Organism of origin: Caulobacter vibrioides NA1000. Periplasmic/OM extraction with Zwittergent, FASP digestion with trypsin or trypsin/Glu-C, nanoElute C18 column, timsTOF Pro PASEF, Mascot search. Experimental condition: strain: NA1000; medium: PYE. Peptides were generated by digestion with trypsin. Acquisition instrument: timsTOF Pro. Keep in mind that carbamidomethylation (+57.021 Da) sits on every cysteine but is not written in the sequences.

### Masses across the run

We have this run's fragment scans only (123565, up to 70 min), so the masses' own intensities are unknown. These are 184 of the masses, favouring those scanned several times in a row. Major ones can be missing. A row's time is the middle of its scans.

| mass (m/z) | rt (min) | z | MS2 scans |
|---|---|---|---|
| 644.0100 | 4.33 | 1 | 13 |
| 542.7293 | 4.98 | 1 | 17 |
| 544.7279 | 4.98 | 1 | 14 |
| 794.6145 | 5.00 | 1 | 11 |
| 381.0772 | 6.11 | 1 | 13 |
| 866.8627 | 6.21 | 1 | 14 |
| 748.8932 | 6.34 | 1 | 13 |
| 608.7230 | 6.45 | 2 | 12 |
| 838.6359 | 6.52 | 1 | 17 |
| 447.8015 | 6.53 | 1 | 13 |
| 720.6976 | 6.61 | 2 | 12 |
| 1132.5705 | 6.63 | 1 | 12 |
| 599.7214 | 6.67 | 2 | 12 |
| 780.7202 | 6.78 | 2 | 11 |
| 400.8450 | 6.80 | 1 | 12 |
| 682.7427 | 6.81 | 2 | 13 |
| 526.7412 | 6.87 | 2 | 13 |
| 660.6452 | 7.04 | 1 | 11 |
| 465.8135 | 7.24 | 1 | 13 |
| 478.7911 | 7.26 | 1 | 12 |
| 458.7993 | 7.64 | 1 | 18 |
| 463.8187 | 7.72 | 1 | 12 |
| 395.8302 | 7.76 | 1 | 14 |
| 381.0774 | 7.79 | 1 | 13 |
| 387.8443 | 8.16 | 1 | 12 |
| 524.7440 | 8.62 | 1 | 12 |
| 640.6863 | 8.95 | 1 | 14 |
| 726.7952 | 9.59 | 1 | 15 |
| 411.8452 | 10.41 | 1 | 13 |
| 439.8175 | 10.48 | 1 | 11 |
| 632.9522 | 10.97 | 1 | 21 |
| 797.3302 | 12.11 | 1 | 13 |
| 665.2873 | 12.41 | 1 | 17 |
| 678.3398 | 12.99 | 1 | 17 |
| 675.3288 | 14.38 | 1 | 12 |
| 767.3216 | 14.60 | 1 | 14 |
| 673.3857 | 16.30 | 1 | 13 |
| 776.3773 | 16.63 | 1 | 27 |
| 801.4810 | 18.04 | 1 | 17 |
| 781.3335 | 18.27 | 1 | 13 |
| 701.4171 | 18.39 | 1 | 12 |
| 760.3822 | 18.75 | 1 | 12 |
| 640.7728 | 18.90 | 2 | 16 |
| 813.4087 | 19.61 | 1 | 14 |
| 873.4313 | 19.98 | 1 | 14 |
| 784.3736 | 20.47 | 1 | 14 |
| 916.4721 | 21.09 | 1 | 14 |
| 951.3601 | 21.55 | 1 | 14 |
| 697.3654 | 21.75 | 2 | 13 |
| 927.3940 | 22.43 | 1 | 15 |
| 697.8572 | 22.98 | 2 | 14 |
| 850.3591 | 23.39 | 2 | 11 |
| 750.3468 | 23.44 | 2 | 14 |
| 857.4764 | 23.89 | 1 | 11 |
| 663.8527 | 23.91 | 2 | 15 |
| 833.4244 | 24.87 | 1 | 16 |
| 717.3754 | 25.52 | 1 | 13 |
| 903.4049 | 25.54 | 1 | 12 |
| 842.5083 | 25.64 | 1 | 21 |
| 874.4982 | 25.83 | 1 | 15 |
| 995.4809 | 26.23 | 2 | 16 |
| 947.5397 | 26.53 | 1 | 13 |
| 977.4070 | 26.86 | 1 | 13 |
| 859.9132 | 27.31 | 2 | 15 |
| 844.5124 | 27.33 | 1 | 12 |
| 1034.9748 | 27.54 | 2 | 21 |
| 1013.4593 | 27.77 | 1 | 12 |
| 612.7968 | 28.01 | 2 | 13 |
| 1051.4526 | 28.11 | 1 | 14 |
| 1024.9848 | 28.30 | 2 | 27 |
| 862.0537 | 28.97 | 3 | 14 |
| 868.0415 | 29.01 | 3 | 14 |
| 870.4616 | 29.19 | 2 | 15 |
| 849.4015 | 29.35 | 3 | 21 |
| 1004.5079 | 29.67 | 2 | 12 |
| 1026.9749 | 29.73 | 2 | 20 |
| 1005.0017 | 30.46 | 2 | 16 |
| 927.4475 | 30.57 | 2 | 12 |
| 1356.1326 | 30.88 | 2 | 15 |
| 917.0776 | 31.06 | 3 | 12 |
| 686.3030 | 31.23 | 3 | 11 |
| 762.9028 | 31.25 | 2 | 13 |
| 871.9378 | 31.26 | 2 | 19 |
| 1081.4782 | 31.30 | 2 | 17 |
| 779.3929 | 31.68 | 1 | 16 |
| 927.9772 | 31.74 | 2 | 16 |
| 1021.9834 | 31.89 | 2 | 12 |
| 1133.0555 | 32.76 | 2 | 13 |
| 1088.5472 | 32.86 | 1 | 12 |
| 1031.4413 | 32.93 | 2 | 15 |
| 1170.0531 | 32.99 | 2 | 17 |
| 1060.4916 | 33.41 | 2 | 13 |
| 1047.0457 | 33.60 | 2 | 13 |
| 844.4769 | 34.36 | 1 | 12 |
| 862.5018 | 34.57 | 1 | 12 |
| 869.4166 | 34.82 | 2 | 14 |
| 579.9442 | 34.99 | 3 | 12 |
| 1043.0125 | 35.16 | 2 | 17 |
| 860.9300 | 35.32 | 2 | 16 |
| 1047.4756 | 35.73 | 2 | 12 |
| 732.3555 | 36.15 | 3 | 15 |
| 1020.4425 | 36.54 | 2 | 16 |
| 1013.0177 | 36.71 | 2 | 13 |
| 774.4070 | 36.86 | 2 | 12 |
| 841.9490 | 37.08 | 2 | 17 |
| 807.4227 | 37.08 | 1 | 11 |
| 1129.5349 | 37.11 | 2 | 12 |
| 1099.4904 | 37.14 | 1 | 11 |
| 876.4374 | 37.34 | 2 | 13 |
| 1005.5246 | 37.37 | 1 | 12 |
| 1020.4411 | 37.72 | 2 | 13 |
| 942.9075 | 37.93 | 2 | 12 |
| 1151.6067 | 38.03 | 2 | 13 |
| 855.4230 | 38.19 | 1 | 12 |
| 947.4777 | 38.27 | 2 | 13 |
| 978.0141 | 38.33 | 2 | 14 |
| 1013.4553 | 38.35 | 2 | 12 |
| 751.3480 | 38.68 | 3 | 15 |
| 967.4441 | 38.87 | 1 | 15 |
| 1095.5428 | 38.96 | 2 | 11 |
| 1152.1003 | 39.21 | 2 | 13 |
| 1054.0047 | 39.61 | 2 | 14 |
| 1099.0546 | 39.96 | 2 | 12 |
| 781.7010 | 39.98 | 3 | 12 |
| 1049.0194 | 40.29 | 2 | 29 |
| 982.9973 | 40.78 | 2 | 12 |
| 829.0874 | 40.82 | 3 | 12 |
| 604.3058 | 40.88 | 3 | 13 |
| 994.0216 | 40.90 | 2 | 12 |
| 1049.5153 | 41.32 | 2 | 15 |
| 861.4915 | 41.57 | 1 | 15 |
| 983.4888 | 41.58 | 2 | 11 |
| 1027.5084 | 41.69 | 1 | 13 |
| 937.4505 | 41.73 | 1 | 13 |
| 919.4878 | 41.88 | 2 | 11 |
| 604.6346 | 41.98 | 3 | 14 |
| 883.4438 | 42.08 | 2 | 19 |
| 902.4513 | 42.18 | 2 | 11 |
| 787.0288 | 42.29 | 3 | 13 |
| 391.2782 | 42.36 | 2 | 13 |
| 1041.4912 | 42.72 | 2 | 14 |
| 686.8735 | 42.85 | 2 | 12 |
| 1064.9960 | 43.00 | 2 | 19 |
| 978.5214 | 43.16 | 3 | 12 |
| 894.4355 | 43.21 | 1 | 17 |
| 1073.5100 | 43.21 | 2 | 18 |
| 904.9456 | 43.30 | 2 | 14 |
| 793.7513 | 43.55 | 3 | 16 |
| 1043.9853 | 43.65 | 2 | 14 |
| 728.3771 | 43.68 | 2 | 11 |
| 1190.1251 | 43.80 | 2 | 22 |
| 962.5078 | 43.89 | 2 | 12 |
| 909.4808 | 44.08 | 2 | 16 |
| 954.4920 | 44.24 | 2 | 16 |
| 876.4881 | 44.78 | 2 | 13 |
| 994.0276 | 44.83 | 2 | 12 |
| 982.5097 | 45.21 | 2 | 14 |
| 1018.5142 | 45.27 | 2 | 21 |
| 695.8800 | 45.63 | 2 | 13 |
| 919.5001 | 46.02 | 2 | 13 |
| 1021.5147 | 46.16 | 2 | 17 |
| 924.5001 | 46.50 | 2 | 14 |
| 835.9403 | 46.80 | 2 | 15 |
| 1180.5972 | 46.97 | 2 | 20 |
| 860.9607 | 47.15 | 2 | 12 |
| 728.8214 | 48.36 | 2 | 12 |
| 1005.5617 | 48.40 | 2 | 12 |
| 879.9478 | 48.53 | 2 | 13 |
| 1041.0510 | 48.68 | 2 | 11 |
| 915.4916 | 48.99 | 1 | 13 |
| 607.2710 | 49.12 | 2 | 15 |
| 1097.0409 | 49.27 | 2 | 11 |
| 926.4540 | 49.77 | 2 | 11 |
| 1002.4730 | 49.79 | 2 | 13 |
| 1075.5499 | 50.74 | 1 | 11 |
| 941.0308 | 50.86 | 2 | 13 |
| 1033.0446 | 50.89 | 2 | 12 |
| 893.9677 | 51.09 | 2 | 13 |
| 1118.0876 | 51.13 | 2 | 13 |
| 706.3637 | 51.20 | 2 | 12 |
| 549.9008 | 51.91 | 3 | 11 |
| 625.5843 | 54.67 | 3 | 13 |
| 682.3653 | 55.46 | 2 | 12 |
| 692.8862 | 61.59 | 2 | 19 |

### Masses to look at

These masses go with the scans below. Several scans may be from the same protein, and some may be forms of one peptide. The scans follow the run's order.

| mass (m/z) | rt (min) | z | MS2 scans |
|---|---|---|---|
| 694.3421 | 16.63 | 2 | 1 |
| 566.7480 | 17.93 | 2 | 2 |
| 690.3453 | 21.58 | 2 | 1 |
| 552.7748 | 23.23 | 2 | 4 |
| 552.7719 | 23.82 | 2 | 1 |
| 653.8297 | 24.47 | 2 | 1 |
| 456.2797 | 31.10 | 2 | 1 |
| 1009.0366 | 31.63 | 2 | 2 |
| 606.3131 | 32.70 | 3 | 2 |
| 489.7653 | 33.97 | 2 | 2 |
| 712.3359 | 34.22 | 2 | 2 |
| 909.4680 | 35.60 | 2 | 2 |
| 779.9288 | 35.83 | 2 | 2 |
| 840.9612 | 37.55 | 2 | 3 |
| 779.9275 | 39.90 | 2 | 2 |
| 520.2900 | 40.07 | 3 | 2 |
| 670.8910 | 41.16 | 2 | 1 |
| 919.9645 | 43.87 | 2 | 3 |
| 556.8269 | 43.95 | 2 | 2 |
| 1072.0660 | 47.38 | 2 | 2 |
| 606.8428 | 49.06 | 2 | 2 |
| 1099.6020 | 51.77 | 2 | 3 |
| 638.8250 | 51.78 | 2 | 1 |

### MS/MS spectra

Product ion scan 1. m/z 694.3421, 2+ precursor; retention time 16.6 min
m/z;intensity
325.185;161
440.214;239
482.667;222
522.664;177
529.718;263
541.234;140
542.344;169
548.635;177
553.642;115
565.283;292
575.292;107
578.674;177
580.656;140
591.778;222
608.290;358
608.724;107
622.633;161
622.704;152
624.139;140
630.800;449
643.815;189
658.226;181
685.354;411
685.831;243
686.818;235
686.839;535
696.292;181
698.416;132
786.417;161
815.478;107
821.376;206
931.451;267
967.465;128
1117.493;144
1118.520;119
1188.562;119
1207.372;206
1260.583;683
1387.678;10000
Annotated peaks:
* 931.451 = y8
* 1117.493 = y10
* 1188.562 = y11
* 685.354 = b7
* 325.185 = b4-NH3
* 440.214 = b5-NH3
* 685.831 = p-NH3++
* 1387.678 = p
What it could be: {"KAAADLDQAEAER": "75%", "something unlisted": "25%"}
Source protein: Signal recognition particle protein (srp, A0A0H3CCF4), if the peptide is right

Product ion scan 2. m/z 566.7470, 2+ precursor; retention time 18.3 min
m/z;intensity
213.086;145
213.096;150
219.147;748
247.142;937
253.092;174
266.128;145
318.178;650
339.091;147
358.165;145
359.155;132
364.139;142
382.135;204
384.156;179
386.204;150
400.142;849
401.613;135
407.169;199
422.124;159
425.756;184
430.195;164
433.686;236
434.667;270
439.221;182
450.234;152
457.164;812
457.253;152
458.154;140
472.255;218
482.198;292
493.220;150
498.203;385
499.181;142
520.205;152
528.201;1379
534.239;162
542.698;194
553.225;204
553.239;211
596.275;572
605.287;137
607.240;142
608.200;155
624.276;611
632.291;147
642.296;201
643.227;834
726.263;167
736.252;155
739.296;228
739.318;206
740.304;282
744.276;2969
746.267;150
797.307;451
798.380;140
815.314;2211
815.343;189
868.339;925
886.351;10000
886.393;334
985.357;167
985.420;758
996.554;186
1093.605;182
Annotated peaks:
* 400.142 = y3
* 457.164 = y4
* 528.201 = y5
* 643.227 = y6
* 744.276 = y7
* 815.314 = y8
* 886.351 = y9
* 247.142 = b2
* 318.178 = b3
* 605.287 = b6
* 985.420 = b10
* 493.220 = b10++
* 382.135 = y3-H2O
* 726.263 = y7-H2O
* 797.307 = y8-H2O
* 868.339 = y9-H2O
* 434.667 = y9-H2O++
* 472.255 = b5-H2O
* 219.147 = a2
* 253.092 = internal-HD
* 359.155 = internal-AATD
What it could be: {"FVAATDAGHDE": "99%"}
Source protein: Zinc-finger domain protein (CCNA_00189, A0A0H3C5C9)

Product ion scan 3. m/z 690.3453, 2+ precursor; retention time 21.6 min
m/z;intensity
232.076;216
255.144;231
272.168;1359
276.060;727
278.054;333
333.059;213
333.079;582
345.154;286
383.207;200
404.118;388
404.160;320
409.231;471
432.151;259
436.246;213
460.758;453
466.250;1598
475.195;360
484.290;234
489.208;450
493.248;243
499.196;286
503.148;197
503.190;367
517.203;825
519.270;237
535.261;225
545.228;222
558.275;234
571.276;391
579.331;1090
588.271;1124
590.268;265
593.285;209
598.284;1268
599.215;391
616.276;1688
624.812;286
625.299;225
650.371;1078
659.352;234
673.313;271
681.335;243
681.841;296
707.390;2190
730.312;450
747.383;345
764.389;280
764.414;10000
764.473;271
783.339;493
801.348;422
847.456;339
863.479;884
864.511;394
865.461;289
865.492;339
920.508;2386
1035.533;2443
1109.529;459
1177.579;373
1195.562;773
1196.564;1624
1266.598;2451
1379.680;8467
Annotated peaks:
* 272.168 = y2
* 409.231 = y3
* 466.250 = y4
* 579.331 = y5
* 650.371 = y6
* 707.390 = y7
* 764.414 = y8
* 863.479 = y9
* 920.508 = y10
* 460.758 = y10++
* 1035.533 = y11
* 1195.562 = y12
* 598.284 = y12++
* 1266.598 = y13
* 345.154 = b3
* 517.203 = b5
* 616.276 = b6
* 730.312 = b8
* 801.348 = b9
* 255.144 = y2-NH3
* 747.383 = y8-NH3
* 625.299 = y13-NH3++
* 499.196 = b5-H2O
* 783.339 = b9-H2O
* 489.208 = a5
* 681.335 = p-H2O++
* 681.841 = p-NH3++
* 1379.680 = p
* 232.076 = internal-AC
* 432.151 = internal-CDGV
What it could be: {"IACDGVGGALGHPR": "99%"}
Source protein: Zinc-finger domain protein (CCNA_00189, A0A0H3C5C9)

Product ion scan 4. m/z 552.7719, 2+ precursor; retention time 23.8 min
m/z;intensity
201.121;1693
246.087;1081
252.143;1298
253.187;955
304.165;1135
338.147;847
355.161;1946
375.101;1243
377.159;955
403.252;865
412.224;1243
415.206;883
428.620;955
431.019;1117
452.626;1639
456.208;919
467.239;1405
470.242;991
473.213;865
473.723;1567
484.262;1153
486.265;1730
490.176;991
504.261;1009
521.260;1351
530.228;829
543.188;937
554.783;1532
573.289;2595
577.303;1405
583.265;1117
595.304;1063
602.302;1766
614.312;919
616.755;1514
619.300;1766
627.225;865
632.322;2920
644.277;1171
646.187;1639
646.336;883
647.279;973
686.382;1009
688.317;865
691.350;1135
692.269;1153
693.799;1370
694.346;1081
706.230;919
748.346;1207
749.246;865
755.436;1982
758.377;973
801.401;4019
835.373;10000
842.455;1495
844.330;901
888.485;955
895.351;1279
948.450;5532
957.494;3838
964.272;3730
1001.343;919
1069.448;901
Annotated peaks:
* 619.300 = y5
* 748.346 = y6
* 835.373 = y7
* 948.450 = y8
* 486.265 = b5
* 842.455 = b8
* 957.494 = b9
* 470.242 = b9-H2O++
What it could be: {"GVLSEKDIDE": "99%"}
Source protein: Signal recognition particle protein (srp, A0A0H3CCF4)

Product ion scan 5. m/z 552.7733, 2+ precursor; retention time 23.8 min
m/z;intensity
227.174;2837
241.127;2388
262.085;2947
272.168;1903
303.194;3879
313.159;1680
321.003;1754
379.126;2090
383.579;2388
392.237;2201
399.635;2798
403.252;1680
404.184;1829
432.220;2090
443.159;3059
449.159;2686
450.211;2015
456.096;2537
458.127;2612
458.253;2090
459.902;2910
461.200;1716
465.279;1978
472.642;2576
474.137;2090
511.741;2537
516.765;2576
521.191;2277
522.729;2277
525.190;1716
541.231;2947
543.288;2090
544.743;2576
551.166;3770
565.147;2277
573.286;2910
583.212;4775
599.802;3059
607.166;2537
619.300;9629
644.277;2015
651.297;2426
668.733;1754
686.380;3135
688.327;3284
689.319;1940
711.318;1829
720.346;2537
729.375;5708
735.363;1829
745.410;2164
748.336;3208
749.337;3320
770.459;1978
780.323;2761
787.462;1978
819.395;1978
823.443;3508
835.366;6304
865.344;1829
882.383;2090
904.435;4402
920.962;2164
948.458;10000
Same precursor as scan 4 and at about the same time. Shared peaks include that scan's y5, y6, y7 and y8.
Annotated peaks:
* 619.300 = y5
* 748.336 = y6
* 835.366 = y7
* 948.458 = y8
* 729.375 = b7
What it could be: {"GVLSEKDIDE": "99%"}
Source protein: Signal recognition particle protein (srp, A0A0H3CCF4)

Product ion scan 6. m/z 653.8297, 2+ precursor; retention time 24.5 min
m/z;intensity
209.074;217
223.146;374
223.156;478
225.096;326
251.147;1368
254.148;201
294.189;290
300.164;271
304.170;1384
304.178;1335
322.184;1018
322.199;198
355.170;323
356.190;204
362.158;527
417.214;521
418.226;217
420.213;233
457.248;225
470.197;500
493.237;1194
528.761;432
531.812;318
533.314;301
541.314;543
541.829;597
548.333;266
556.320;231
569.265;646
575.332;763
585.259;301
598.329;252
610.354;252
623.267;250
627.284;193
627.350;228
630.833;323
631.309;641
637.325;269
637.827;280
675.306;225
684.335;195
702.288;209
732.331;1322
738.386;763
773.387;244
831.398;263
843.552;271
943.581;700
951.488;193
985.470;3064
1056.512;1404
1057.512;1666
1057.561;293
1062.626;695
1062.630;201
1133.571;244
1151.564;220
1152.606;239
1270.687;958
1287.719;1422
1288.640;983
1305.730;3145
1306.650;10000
Annotated peaks:
* 355.170 = y4
* 470.197 = y5
* 569.265 = y6
* 732.331 = y7
* 831.398 = y8
* 985.470 = y10
* 493.237 = y10++
* 1056.512 = y11
* 528.761 = y11++
* 251.147 = b2
* 322.184 = b3
* 575.332 = b6
* 738.386 = b7
* 1151.564 = b12
* 304.178 = b3-H2O
* 1133.571 = b12-H2O
* 223.156 = a2
* 294.189 = a3
* 1306.650 = p
* 254.148 = internal-PGV
* 417.214 = internal-PGVY
* 631.309 = internal-PGVYVD
* 1057.512 = y11 isotope
What it could be: {"HLAPGVYVDAAGH": "99%"}
Source protein: Zinc-finger domain protein (CCNA_00189, A0A0H3C5C9)

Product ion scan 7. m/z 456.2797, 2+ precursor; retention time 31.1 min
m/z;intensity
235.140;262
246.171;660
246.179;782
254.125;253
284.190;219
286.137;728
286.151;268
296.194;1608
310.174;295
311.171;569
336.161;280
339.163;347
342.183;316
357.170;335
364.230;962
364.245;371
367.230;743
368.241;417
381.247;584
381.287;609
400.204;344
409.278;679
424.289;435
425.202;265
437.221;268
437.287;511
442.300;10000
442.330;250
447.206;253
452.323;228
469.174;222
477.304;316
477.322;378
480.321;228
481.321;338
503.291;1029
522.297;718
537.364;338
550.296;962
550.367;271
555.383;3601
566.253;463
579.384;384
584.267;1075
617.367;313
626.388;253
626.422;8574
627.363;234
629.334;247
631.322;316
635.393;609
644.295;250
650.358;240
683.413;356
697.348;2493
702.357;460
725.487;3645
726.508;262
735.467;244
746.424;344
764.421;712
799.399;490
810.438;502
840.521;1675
Annotated peaks:
* 246.179 = y2
* 442.300 = y4
* 555.383 = y5
* 626.422 = y6
* 725.487 = y7
* 840.521 = y8
* 286.137 = b3
* 357.170 = b4
* 424.289 = y4-H2O
* 339.163 = b4-H2O
* 296.194 = internal-PVV
* 381.247 = internal-VALP
* 409.278 = internal-LPVV
What it could be: {"ADVALPVVK": "99%"}
Source protein: Signal recognition particle protein (srp, A0A0H3CCF4)

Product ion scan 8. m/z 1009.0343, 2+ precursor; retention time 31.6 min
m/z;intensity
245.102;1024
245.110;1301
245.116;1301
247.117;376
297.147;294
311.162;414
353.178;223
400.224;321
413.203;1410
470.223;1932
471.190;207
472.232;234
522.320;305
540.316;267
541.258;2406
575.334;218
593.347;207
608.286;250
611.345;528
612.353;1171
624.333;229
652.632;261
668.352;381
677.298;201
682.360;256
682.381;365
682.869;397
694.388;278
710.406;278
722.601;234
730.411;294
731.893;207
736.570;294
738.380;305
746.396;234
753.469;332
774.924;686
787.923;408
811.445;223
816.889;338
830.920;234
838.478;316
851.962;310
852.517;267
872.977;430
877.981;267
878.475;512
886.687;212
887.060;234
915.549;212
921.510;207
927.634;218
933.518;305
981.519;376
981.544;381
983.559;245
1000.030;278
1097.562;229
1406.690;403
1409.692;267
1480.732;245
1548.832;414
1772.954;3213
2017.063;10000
Annotated peaks:
* 245.116 = y2
* 413.203 = y4
* 470.223 = y5
* 541.258 = y6
* 921.510 = y10
* 1406.690 = y15
* 540.316 = b6
* 611.345 = b7
* 981.544 = b11
* 682.360 = b15++
* 1772.954 = b20
* 593.347 = b7-H2O
* 877.981 = b20-H2O++
* 878.475 = b20-NH3++
* 1000.030 = p-H2O++
* 2017.063 = p
What it could be: {"AKTPAAAPTATDPVAIAGPAPE": "90%"}
Source protein: Zinc-finger domain protein (CCNA_00189, A0A0H3C5C9)

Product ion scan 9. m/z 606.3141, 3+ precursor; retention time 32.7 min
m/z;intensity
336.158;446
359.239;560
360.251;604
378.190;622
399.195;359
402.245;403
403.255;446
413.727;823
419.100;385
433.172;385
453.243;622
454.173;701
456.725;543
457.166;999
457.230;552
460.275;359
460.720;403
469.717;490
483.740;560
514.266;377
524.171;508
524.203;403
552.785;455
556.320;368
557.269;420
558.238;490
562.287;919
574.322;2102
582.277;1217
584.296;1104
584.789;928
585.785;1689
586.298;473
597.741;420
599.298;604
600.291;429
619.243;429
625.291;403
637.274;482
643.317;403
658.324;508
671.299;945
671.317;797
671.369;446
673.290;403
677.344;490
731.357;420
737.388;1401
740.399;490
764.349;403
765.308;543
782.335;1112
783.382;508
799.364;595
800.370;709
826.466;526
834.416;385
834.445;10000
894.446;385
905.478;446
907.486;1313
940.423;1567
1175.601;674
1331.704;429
Annotated peaks:
* 402.245 = y3
* 574.322 = y5
* 737.388 = y6
* 834.445 = y7
* 905.478 = y8
* 453.243 = y8++
* 671.317 = b7
* 799.364 = b8
* 556.320 = y5-H2O
* 782.335 = b8-NH3
* 894.446 = b9-H2O
* 643.317 = a7
What it could be: {"NNGTNGLQLAPYATVQR": "90%"}
Source protein: Membrane protein insertase YidC (yidC, B8H1E8)

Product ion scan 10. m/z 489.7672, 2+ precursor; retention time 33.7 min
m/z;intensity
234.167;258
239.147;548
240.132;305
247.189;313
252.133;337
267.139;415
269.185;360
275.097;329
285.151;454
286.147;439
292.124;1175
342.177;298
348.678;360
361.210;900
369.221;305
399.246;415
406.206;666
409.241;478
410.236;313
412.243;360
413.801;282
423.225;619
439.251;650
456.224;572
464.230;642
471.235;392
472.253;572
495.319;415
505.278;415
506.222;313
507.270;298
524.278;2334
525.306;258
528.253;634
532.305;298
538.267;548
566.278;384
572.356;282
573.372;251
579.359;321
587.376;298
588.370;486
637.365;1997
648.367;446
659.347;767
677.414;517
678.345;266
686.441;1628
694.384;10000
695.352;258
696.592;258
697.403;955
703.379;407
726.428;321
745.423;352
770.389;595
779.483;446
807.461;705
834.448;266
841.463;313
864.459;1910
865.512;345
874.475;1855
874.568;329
Annotated peaks:
* 423.225 = y3
* 524.278 = y4
* 637.365 = y5
* 694.384 = y6
* 807.461 = y7
* 285.151 = b3
* 342.177 = b4
* 703.379 = b7
* 406.206 = y3-NH3
* 267.139 = b3-H2O
What it could be: {"NGLGLTFTR": "98%"}
Source protein: Membrane protein insertase YidC (yidC, B8H1E8)

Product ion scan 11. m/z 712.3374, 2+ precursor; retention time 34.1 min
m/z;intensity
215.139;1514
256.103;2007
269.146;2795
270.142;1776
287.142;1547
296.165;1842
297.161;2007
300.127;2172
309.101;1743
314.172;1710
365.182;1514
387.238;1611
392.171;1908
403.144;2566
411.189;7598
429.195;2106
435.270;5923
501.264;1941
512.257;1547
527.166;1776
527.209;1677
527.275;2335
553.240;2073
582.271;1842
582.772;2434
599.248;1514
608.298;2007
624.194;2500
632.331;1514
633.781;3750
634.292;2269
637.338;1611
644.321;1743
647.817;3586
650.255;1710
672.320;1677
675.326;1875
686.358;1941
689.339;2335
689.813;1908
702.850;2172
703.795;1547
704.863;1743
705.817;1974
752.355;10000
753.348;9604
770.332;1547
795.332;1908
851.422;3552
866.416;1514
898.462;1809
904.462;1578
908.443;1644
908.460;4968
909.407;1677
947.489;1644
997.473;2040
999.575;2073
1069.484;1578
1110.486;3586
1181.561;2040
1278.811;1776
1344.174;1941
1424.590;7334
Annotated peaks:
* 435.270 = y3
* 637.338 = y5
* 752.355 = y6
* 851.422 = y7
* 908.443 = y8
* 1110.486 = y10
* 647.817 = y12++
* 314.172 = b3
* 429.195 = b4
* 672.320 = b7
* 582.271 = y11-H2O++
* 296.165 = b3-H2O
* 411.189 = b4-H2O
* 770.332 = b8-NH3
* 215.139 = a2
* 644.321 = a7
* 582.772 = y11-H2O++ isotope
What it could be: {"Q(+0.98)IADSGVDDSIFR": "98%"}
Source protein: Signal recognition particle protein (srp, A0A0H3CCF4)

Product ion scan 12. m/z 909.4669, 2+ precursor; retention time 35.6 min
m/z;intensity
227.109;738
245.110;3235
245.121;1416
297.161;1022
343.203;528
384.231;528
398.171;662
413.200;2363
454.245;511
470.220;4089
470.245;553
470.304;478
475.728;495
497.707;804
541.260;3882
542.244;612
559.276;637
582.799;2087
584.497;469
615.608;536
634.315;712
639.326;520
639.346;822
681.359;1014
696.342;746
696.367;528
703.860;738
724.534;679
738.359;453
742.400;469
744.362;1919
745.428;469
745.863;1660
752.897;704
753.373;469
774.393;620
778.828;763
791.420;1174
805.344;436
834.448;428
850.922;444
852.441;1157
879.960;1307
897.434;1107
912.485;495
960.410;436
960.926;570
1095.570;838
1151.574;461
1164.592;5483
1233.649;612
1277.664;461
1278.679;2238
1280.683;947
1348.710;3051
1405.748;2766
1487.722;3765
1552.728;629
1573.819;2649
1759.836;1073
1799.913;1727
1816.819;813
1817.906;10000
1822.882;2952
Relative to scan 8, this peptide measures about 199.13 Da lighter. Shared peaks include scan 8's y2, y4, y5 and y6. Shifted by that mass: scan 8's b20 to 1573.819 (b18 here).
Annotated peaks:
* 245.110 = y2
* 413.200 = y4
* 470.220 = y5
* 541.260 = y6
* 681.359 = b8
* 897.434 = b10
* 1164.592 = b13
* 1277.664 = b14
* 1348.710 = b15
* 1405.748 = b16
* 1573.819 = b18
What it could be: {"TPAAAPTATDPVAIAGPAPE": "90%"}
Source protein: Zinc-finger domain protein (CCNA_00189, A0A0H3C5C9)

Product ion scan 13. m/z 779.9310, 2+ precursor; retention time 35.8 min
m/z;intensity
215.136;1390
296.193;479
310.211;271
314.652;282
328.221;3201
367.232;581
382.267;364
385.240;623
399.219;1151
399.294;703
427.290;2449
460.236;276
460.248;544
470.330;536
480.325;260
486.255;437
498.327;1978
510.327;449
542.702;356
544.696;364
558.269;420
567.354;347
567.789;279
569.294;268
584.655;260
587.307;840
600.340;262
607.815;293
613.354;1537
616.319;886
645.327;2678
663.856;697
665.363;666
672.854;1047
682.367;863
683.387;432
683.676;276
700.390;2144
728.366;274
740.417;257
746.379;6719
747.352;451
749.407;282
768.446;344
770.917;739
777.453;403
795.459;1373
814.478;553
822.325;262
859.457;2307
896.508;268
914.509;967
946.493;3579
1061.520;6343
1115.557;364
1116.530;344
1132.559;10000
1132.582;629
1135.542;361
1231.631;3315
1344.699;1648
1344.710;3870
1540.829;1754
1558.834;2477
Annotated peaks:
* 460.248 = y4
* 645.327 = y6
* 746.379 = y7
* 859.457 = y8
* 946.493 = y9
* 1061.520 = y10
* 1132.559 = y11
* 1231.631 = y12
* 616.319 = y12++
* 1344.710 = y13
* 672.854 = y13++
* 215.136 = b2
* 328.221 = b3
* 427.290 = b4
* 498.327 = b5
* 613.354 = b6
* 700.390 = b7
* 914.509 = b9
* 728.366 = y7-H2O
* 558.269 = y11-NH3++
* 607.815 = y12-NH3++
* 663.856 = y13-H2O++
* 310.211 = b3-H2O
* 480.325 = b5-H2O
* 682.367 = b7-H2O
* 795.459 = b8-H2O
* 896.508 = b9-H2O
* 399.294 = a4
* 470.330 = a5
* 770.917 = p-H2O++
* 1558.834 = p
What it could be: {"TILVADSLTGQDAVR": "90%"}
Source protein: Signal recognition particle protein (srp, A0A0H3CCF4)

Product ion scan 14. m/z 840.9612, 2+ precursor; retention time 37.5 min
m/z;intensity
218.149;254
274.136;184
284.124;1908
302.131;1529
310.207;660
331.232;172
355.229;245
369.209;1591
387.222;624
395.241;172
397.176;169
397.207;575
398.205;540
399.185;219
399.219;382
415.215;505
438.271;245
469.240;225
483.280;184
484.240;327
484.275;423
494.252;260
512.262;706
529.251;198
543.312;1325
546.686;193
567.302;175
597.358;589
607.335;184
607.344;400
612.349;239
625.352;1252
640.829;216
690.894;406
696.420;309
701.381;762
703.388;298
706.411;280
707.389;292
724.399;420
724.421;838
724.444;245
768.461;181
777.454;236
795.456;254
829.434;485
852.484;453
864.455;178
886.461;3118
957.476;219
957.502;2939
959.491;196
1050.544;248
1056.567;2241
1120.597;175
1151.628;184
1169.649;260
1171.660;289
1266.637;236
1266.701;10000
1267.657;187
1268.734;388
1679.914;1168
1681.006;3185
Annotated peaks:
* 218.149 = y2
* 331.232 = y3
* 543.312 = y5
* 701.381 = y7
* 829.434 = y8
* 886.461 = y9
* 957.502 = y10
* 1056.567 = y11
* 1169.649 = y12
* 1266.701 = y13
* 302.131 = b3
* 415.215 = b4
* 512.262 = b5
* 625.352 = b6
* 724.421 = b7
* 795.456 = b8
* 852.484 = b9
* 1151.628 = y12-H2O
* 284.124 = b3-H2O
* 397.207 = b4-H2O
* 494.252 = b5-H2O
* 607.344 = b6-H2O
* 706.411 = b7-H2O
* 777.454 = b8-H2O
* 1050.544 = b11-NH3
* 1120.597 = b12-H2O
* 274.136 = a3
* 387.222 = a4
* 484.275 = a5
* 597.358 = a6
* 438.271 = internal-PIVAG
What it could be: {"VDSLPIVAGQSAPDIAK": "99%"}
Source protein: Signal recognition particle protein (srp, A0A0H3CCF4)

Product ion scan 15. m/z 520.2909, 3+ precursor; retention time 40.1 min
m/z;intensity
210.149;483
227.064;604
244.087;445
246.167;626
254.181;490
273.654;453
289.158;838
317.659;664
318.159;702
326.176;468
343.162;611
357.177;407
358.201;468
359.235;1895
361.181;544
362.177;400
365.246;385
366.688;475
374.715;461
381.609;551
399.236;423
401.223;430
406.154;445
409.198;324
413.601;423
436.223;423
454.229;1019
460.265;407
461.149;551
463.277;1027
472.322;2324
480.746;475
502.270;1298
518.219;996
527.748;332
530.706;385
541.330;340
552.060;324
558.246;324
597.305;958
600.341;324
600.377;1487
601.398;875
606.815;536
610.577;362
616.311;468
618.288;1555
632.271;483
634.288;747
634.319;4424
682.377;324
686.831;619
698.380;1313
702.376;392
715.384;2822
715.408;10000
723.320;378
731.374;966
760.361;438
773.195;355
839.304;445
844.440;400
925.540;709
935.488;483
Annotated peaks:
* 359.235 = y3
* 472.322 = y4
* 600.377 = y5
* 715.408 = y6
* 358.201 = y6++
* 925.540 = y8
* 463.277 = y8++
* 634.319 = b5
* 317.659 = b5++
* 731.374 = b6
* 844.440 = b7
* 698.380 = y6-NH3
* 502.270 = b4-H2O
* 616.311 = b5-H2O
* 357.177 = b6-H2O++
* 454.229 = internal-ENPI
What it could be: {"YKVENPIDQIIAR": "99%"}
Source protein: Membrane protein insertase YidC (yidC, B8H1E8)

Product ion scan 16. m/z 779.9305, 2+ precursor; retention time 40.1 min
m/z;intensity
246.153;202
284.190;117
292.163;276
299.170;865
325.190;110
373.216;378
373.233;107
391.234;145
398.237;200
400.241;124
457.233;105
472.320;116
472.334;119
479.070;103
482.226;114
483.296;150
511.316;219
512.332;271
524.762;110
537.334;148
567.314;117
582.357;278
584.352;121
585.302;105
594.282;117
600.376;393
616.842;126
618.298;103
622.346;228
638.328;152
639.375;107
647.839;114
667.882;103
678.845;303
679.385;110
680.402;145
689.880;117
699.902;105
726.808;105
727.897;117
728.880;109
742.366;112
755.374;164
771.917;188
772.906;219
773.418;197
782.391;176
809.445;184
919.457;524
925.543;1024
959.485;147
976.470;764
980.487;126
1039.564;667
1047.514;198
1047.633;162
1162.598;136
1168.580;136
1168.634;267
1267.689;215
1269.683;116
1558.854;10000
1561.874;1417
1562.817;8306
Same neutral mass as scan 15, in a different charge state and at about the same time. Shared peaks include scan 15's y4, y5 and y8.
Annotated peaks:
* 246.153 = y2
* 472.320 = y4
* 600.376 = y5
* 925.543 = y8
* 1039.564 = y9
* 1168.634 = y10
* 1267.689 = y11
* 292.163 = b2
* 391.234 = b3
* 959.485 = b8
* 689.880 = y12-NH3++
* 373.216 = b3-H2O
* 1558.854 = p
What it could be: {"YKVENPIDQIIAR": "90%"}
Source protein: Membrane protein insertase YidC (yidC, B8H1E8)
Another precursor seems to contribute: NALVIAGPEVDANFK (2+, m/z 779.41): b3 299.170, b4 398.237, b5 511.316, b6 582.357, y5 594.282, b7 639.375, y9 976.470

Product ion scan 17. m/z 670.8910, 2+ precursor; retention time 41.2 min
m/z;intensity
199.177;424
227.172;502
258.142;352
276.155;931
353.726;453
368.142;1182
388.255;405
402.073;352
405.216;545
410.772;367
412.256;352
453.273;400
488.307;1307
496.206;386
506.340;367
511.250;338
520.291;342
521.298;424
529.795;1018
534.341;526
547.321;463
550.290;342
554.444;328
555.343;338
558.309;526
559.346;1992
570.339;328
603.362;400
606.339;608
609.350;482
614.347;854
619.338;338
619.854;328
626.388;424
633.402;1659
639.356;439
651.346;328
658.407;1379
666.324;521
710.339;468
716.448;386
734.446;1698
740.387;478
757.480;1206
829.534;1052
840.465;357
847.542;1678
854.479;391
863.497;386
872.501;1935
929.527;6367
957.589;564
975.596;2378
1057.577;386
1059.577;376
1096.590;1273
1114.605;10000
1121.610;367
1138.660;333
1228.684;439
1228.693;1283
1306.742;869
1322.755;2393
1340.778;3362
Annotated peaks:
* 276.155 = y2
* 488.307 = y4
* 559.346 = y5
* 658.407 = y6
* 757.480 = y7
* 872.501 = y8
* 929.527 = y9
* 1057.577 = y10
* 1114.605 = y11
* 614.347 = y12++
* 227.172 = b2
* 412.256 = b4
* 258.142 = y2-H2O
* 520.291 = y10-H2O++
* 1096.590 = y11-H2O
* 199.177 = a2
* 1340.778 = p
What it could be: {"ILGQGDVVALVEK": "99%"}
Source protein: Signal recognition particle protein (srp, A0A0H3CCF4)

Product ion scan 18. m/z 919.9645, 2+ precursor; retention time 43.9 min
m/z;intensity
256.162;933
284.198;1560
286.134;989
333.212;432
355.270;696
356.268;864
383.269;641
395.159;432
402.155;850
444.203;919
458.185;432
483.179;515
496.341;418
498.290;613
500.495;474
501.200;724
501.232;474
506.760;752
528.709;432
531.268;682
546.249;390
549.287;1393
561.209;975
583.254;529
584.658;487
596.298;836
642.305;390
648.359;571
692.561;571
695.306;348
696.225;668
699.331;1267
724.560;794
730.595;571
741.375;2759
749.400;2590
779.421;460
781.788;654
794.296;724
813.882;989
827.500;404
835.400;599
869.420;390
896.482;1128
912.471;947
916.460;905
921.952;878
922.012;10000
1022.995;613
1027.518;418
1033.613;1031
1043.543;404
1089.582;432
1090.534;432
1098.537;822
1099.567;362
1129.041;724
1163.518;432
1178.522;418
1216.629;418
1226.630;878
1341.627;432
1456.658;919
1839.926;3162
Annotated peaks:
* 333.212 = y3
* 549.287 = y5
* 648.359 = y6
* 749.400 = y7
* 896.482 = y8
* 1027.518 = y9
* 1098.537 = y10
* 1226.630 = y11
* 1341.627 = y12
* 1456.658 = y13
* 813.882 = y15++
* 284.198 = b3
* 383.269 = b4
* 498.290 = b5
* 741.375 = b7
* 1090.534 = b10
* 531.268 = y5-H2O
* 355.270 = a4
* 458.185 = internal-VDDQ
What it could be: {"VIAVDDQAMFTVTDSVK": "99%"}
Source protein: Membrane protein insertase YidC (yidC, B8H1E8)

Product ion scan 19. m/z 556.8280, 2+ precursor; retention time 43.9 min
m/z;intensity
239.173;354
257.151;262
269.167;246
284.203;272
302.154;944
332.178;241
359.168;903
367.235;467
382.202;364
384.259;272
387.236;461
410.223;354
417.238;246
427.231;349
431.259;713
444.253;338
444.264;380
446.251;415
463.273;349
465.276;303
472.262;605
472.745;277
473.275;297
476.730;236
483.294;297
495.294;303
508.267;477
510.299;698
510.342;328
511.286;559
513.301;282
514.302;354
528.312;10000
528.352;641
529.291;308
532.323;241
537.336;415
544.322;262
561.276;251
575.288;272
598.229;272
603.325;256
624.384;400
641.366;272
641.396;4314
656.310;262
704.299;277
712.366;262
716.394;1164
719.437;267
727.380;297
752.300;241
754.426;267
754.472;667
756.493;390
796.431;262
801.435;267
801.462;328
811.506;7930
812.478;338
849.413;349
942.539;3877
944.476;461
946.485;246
Annotated peaks:
* 431.259 = y4
* 528.312 = y5
* 641.396 = y6
* 754.472 = y7
* 811.506 = y8
* 942.539 = y9
* 302.154 = b3
* 359.168 = b4
* 472.262 = b5
* 511.286 = y5-NH3
* 444.264 = a5
* 367.235 = internal-LPGV
What it could be: {"GIMGLLPGVQK": "99%"}
Source protein: Signal recognition particle protein (srp, A0A0H3CCF4)

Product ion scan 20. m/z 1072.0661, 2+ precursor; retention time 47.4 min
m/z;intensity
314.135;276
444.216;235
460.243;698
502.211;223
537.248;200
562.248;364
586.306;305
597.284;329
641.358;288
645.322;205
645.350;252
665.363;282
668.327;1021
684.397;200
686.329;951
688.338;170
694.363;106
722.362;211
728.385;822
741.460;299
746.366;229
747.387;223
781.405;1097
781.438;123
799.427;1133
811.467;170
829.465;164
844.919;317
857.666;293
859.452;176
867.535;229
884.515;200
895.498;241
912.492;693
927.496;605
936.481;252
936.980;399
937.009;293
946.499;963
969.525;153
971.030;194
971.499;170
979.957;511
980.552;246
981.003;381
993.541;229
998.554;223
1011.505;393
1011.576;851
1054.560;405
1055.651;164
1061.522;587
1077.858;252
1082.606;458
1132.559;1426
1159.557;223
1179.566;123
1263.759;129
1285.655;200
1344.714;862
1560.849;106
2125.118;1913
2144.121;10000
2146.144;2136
Against scan 13, this peptide measures about 584.27 Da heavier. Shared peaks include that scan's y4, y6, y7, y8, y9, y10, y11 and y13. Moved by the same mass: scan 13's b3 to 912.492 (b9 here), b4 to 1011.576 (b10 here), b5 to 1082.606 (b11 here).
Annotated peaks:
* 460.243 = y4
* 645.322 = y6
* 746.366 = y7
* 859.452 = y8
* 946.499 = y9
* 1061.522 = y10
* 1132.559 = y11
* 1344.714 = y13
* 936.481 = y18++
* 686.329 = b7
* 799.427 = b8
* 912.492 = b9
* 1011.576 = b10
* 1082.606 = b11
* 927.496 = y18-H2O++
* 971.499 = y19-NH3++
* 668.327 = b7-H2O
* 781.405 = b8-H2O
* 993.541 = b10-H2O
* 314.135 = internal-PSE
* 936.980 = y18++ isotope
What it could be: {"IASPSETILVADSLTGQDAVR": "99%"}
Source protein: Signal recognition particle protein (srp, A0A0H3CCF4)

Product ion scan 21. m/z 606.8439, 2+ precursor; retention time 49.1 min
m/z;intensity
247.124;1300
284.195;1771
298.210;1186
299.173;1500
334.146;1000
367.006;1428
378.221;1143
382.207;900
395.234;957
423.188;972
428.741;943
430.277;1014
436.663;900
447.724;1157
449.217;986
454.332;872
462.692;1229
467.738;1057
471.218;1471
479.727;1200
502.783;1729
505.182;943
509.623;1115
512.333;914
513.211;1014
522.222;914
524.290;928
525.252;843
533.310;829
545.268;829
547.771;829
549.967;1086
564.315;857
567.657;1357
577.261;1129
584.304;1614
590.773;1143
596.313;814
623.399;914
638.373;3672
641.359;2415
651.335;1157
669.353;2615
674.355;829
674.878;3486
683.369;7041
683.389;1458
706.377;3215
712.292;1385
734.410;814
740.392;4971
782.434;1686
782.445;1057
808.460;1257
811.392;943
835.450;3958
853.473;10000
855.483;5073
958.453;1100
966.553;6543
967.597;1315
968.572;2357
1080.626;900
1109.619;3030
Annotated peaks:
* 247.124 = y2
* 284.195 = b3
* 584.304 = b6
* 683.369 = b7
* 782.445 = b8
* 853.473 = b9
* 966.553 = b10
* 395.234 = b4-NH3
* 835.450 = b9-H2O
What it could be: {"ILGQGDVVALVE": "99%"}
Source protein: Signal recognition particle protein (srp, A0A0H3CCF4)

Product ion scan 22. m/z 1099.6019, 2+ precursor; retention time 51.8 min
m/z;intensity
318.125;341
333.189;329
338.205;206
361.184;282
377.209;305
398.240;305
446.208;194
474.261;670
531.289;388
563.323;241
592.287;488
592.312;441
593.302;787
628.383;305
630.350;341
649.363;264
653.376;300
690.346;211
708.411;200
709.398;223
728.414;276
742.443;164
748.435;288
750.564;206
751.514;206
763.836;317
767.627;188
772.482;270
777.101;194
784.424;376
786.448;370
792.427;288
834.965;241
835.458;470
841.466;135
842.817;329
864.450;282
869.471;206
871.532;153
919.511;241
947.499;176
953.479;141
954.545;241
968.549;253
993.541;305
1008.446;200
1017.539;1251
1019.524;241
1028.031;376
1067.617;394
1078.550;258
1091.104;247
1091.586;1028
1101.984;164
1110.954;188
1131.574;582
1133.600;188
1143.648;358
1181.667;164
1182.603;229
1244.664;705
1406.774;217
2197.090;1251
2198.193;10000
Annotated peaks:
* 377.209 = y3
* 592.312 = y5
* 792.427 = y7
* 1017.539 = y10
* 1131.574 = y11
* 1244.664 = y12
* 919.511 = y18++
* 361.184 = b3
* 531.289 = b5
* 954.545 = b9
* 1067.617 = b10
* 1181.667 = b11
* 1406.774 = b14
* 709.398 = b7-H2O
* 333.189 = a3
* 1091.104 = p-NH3++
* 2198.193 = p
What it could be: {"VNFLGPVQVLNPGATVSQTTR": "90%"}
Source protein: Membrane protein insertase YidC (yidC, B8H1E8)

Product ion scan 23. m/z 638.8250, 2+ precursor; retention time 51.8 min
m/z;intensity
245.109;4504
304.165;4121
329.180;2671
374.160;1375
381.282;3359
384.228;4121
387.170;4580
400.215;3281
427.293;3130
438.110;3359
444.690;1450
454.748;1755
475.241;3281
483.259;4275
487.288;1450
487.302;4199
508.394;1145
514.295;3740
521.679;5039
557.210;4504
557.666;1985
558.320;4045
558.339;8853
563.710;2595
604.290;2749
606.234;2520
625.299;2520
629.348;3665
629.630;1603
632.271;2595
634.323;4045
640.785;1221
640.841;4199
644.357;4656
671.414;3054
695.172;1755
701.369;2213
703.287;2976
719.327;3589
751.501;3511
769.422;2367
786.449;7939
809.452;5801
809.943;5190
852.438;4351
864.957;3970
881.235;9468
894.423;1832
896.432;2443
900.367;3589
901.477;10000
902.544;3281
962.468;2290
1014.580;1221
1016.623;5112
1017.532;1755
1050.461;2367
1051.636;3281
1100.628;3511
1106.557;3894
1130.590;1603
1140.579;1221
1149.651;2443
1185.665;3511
Annotated peaks:
* 487.302 = y4
* 558.339 = y5
* 671.414 = y6
* 786.449 = y7
* 901.477 = y8
* 606.234 = b5
* 719.327 = b6
* 769.422 = y7-NH3
What it could be: {"FDLDDLAAQLR": "99%"}
Source protein: Signal recognition particle protein (srp, A0A0H3CCF4)

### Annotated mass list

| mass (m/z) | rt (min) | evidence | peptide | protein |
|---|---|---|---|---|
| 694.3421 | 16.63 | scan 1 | KAAADLDQAEAER (uncertain) | srp, if the peptide is right |
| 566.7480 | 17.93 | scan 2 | FVAATDAGHDE | Zinc-finger domain protein (A0A0H3C5C9) |
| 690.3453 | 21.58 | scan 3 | IACDGVGGALGHPR | Zinc-finger domain protein (A0A0H3C5C9) |
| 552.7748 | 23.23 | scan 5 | GVLSEKDIDE | srp |
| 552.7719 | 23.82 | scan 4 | GVLSEKDIDE | srp |
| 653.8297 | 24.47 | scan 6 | HLAPGVYVDAAGH | Zinc-finger domain protein (A0A0H3C5C9) |
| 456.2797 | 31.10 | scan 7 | ADVALPVVK | srp |
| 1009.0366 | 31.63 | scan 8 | AKTPAAAPTATDPVAIAGPAPE | Zinc-finger domain protein (A0A0H3C5C9) |
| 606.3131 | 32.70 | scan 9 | NNGTNGLQLAPYATVQR | yidC |
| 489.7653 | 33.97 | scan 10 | NGLGLTFTR | yidC |
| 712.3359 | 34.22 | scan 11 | Q(+0.98)IADSGVDDSIFR | srp |
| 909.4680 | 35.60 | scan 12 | TPAAAPTATDPVAIAGPAPE | Zinc-finger domain protein (A0A0H3C5C9) |
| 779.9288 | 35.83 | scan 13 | TILVADSLTGQDAVR | srp |
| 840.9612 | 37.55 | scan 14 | VDSLPIVAGQSAPDIAK | srp |
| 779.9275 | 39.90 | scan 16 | YKVENPIDQIIAR | yidC |
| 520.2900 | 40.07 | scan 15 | YKVENPIDQIIAR | yidC |
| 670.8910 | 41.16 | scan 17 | ILGQGDVVALVEK | srp |
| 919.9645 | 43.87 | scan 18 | VIAVDDQAMFTVTDSVK | yidC |
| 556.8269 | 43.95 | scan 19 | GIMGLLPGVQK | srp |
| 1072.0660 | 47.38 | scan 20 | IASPSETILVADSLTGQDAVR | srp |
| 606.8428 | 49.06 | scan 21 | ILGQGDVVALVE | srp |
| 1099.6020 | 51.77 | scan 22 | VNFLGPVQVLNPGATVSQTTR | yidC |
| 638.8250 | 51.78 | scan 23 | FDLDDLAAQLR | srp |

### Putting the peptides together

- Scans 2, 3, 6, 8 and 12: 5 peptides of Zinc-finger domain protein (CCNA_00189, A0A0H3C5C9). These scans cover residues 2-23, 32-45 and 65-88 of its 88 residues.
- Scans 4, 5, 7, 11, 13, 14, 17, 19, 20, 21 and 23: 10 peptides of Signal recognition particle protein (srp, A0A0H3CCF4). These scans cover residues 20-29, 41-49, 158-174, 212-232, 295-307, 329-339, 349-359 and 363-375 of its 508 residues. Scan 1 may belong here too.
- Scans 9, 10, 15, 16, 18 and 22: 5 peptides of Membrane protein insertase YidC (yidC, B8H1E8). These scans cover residues 169-211, 300-320 and 594-606 of its 615 residues.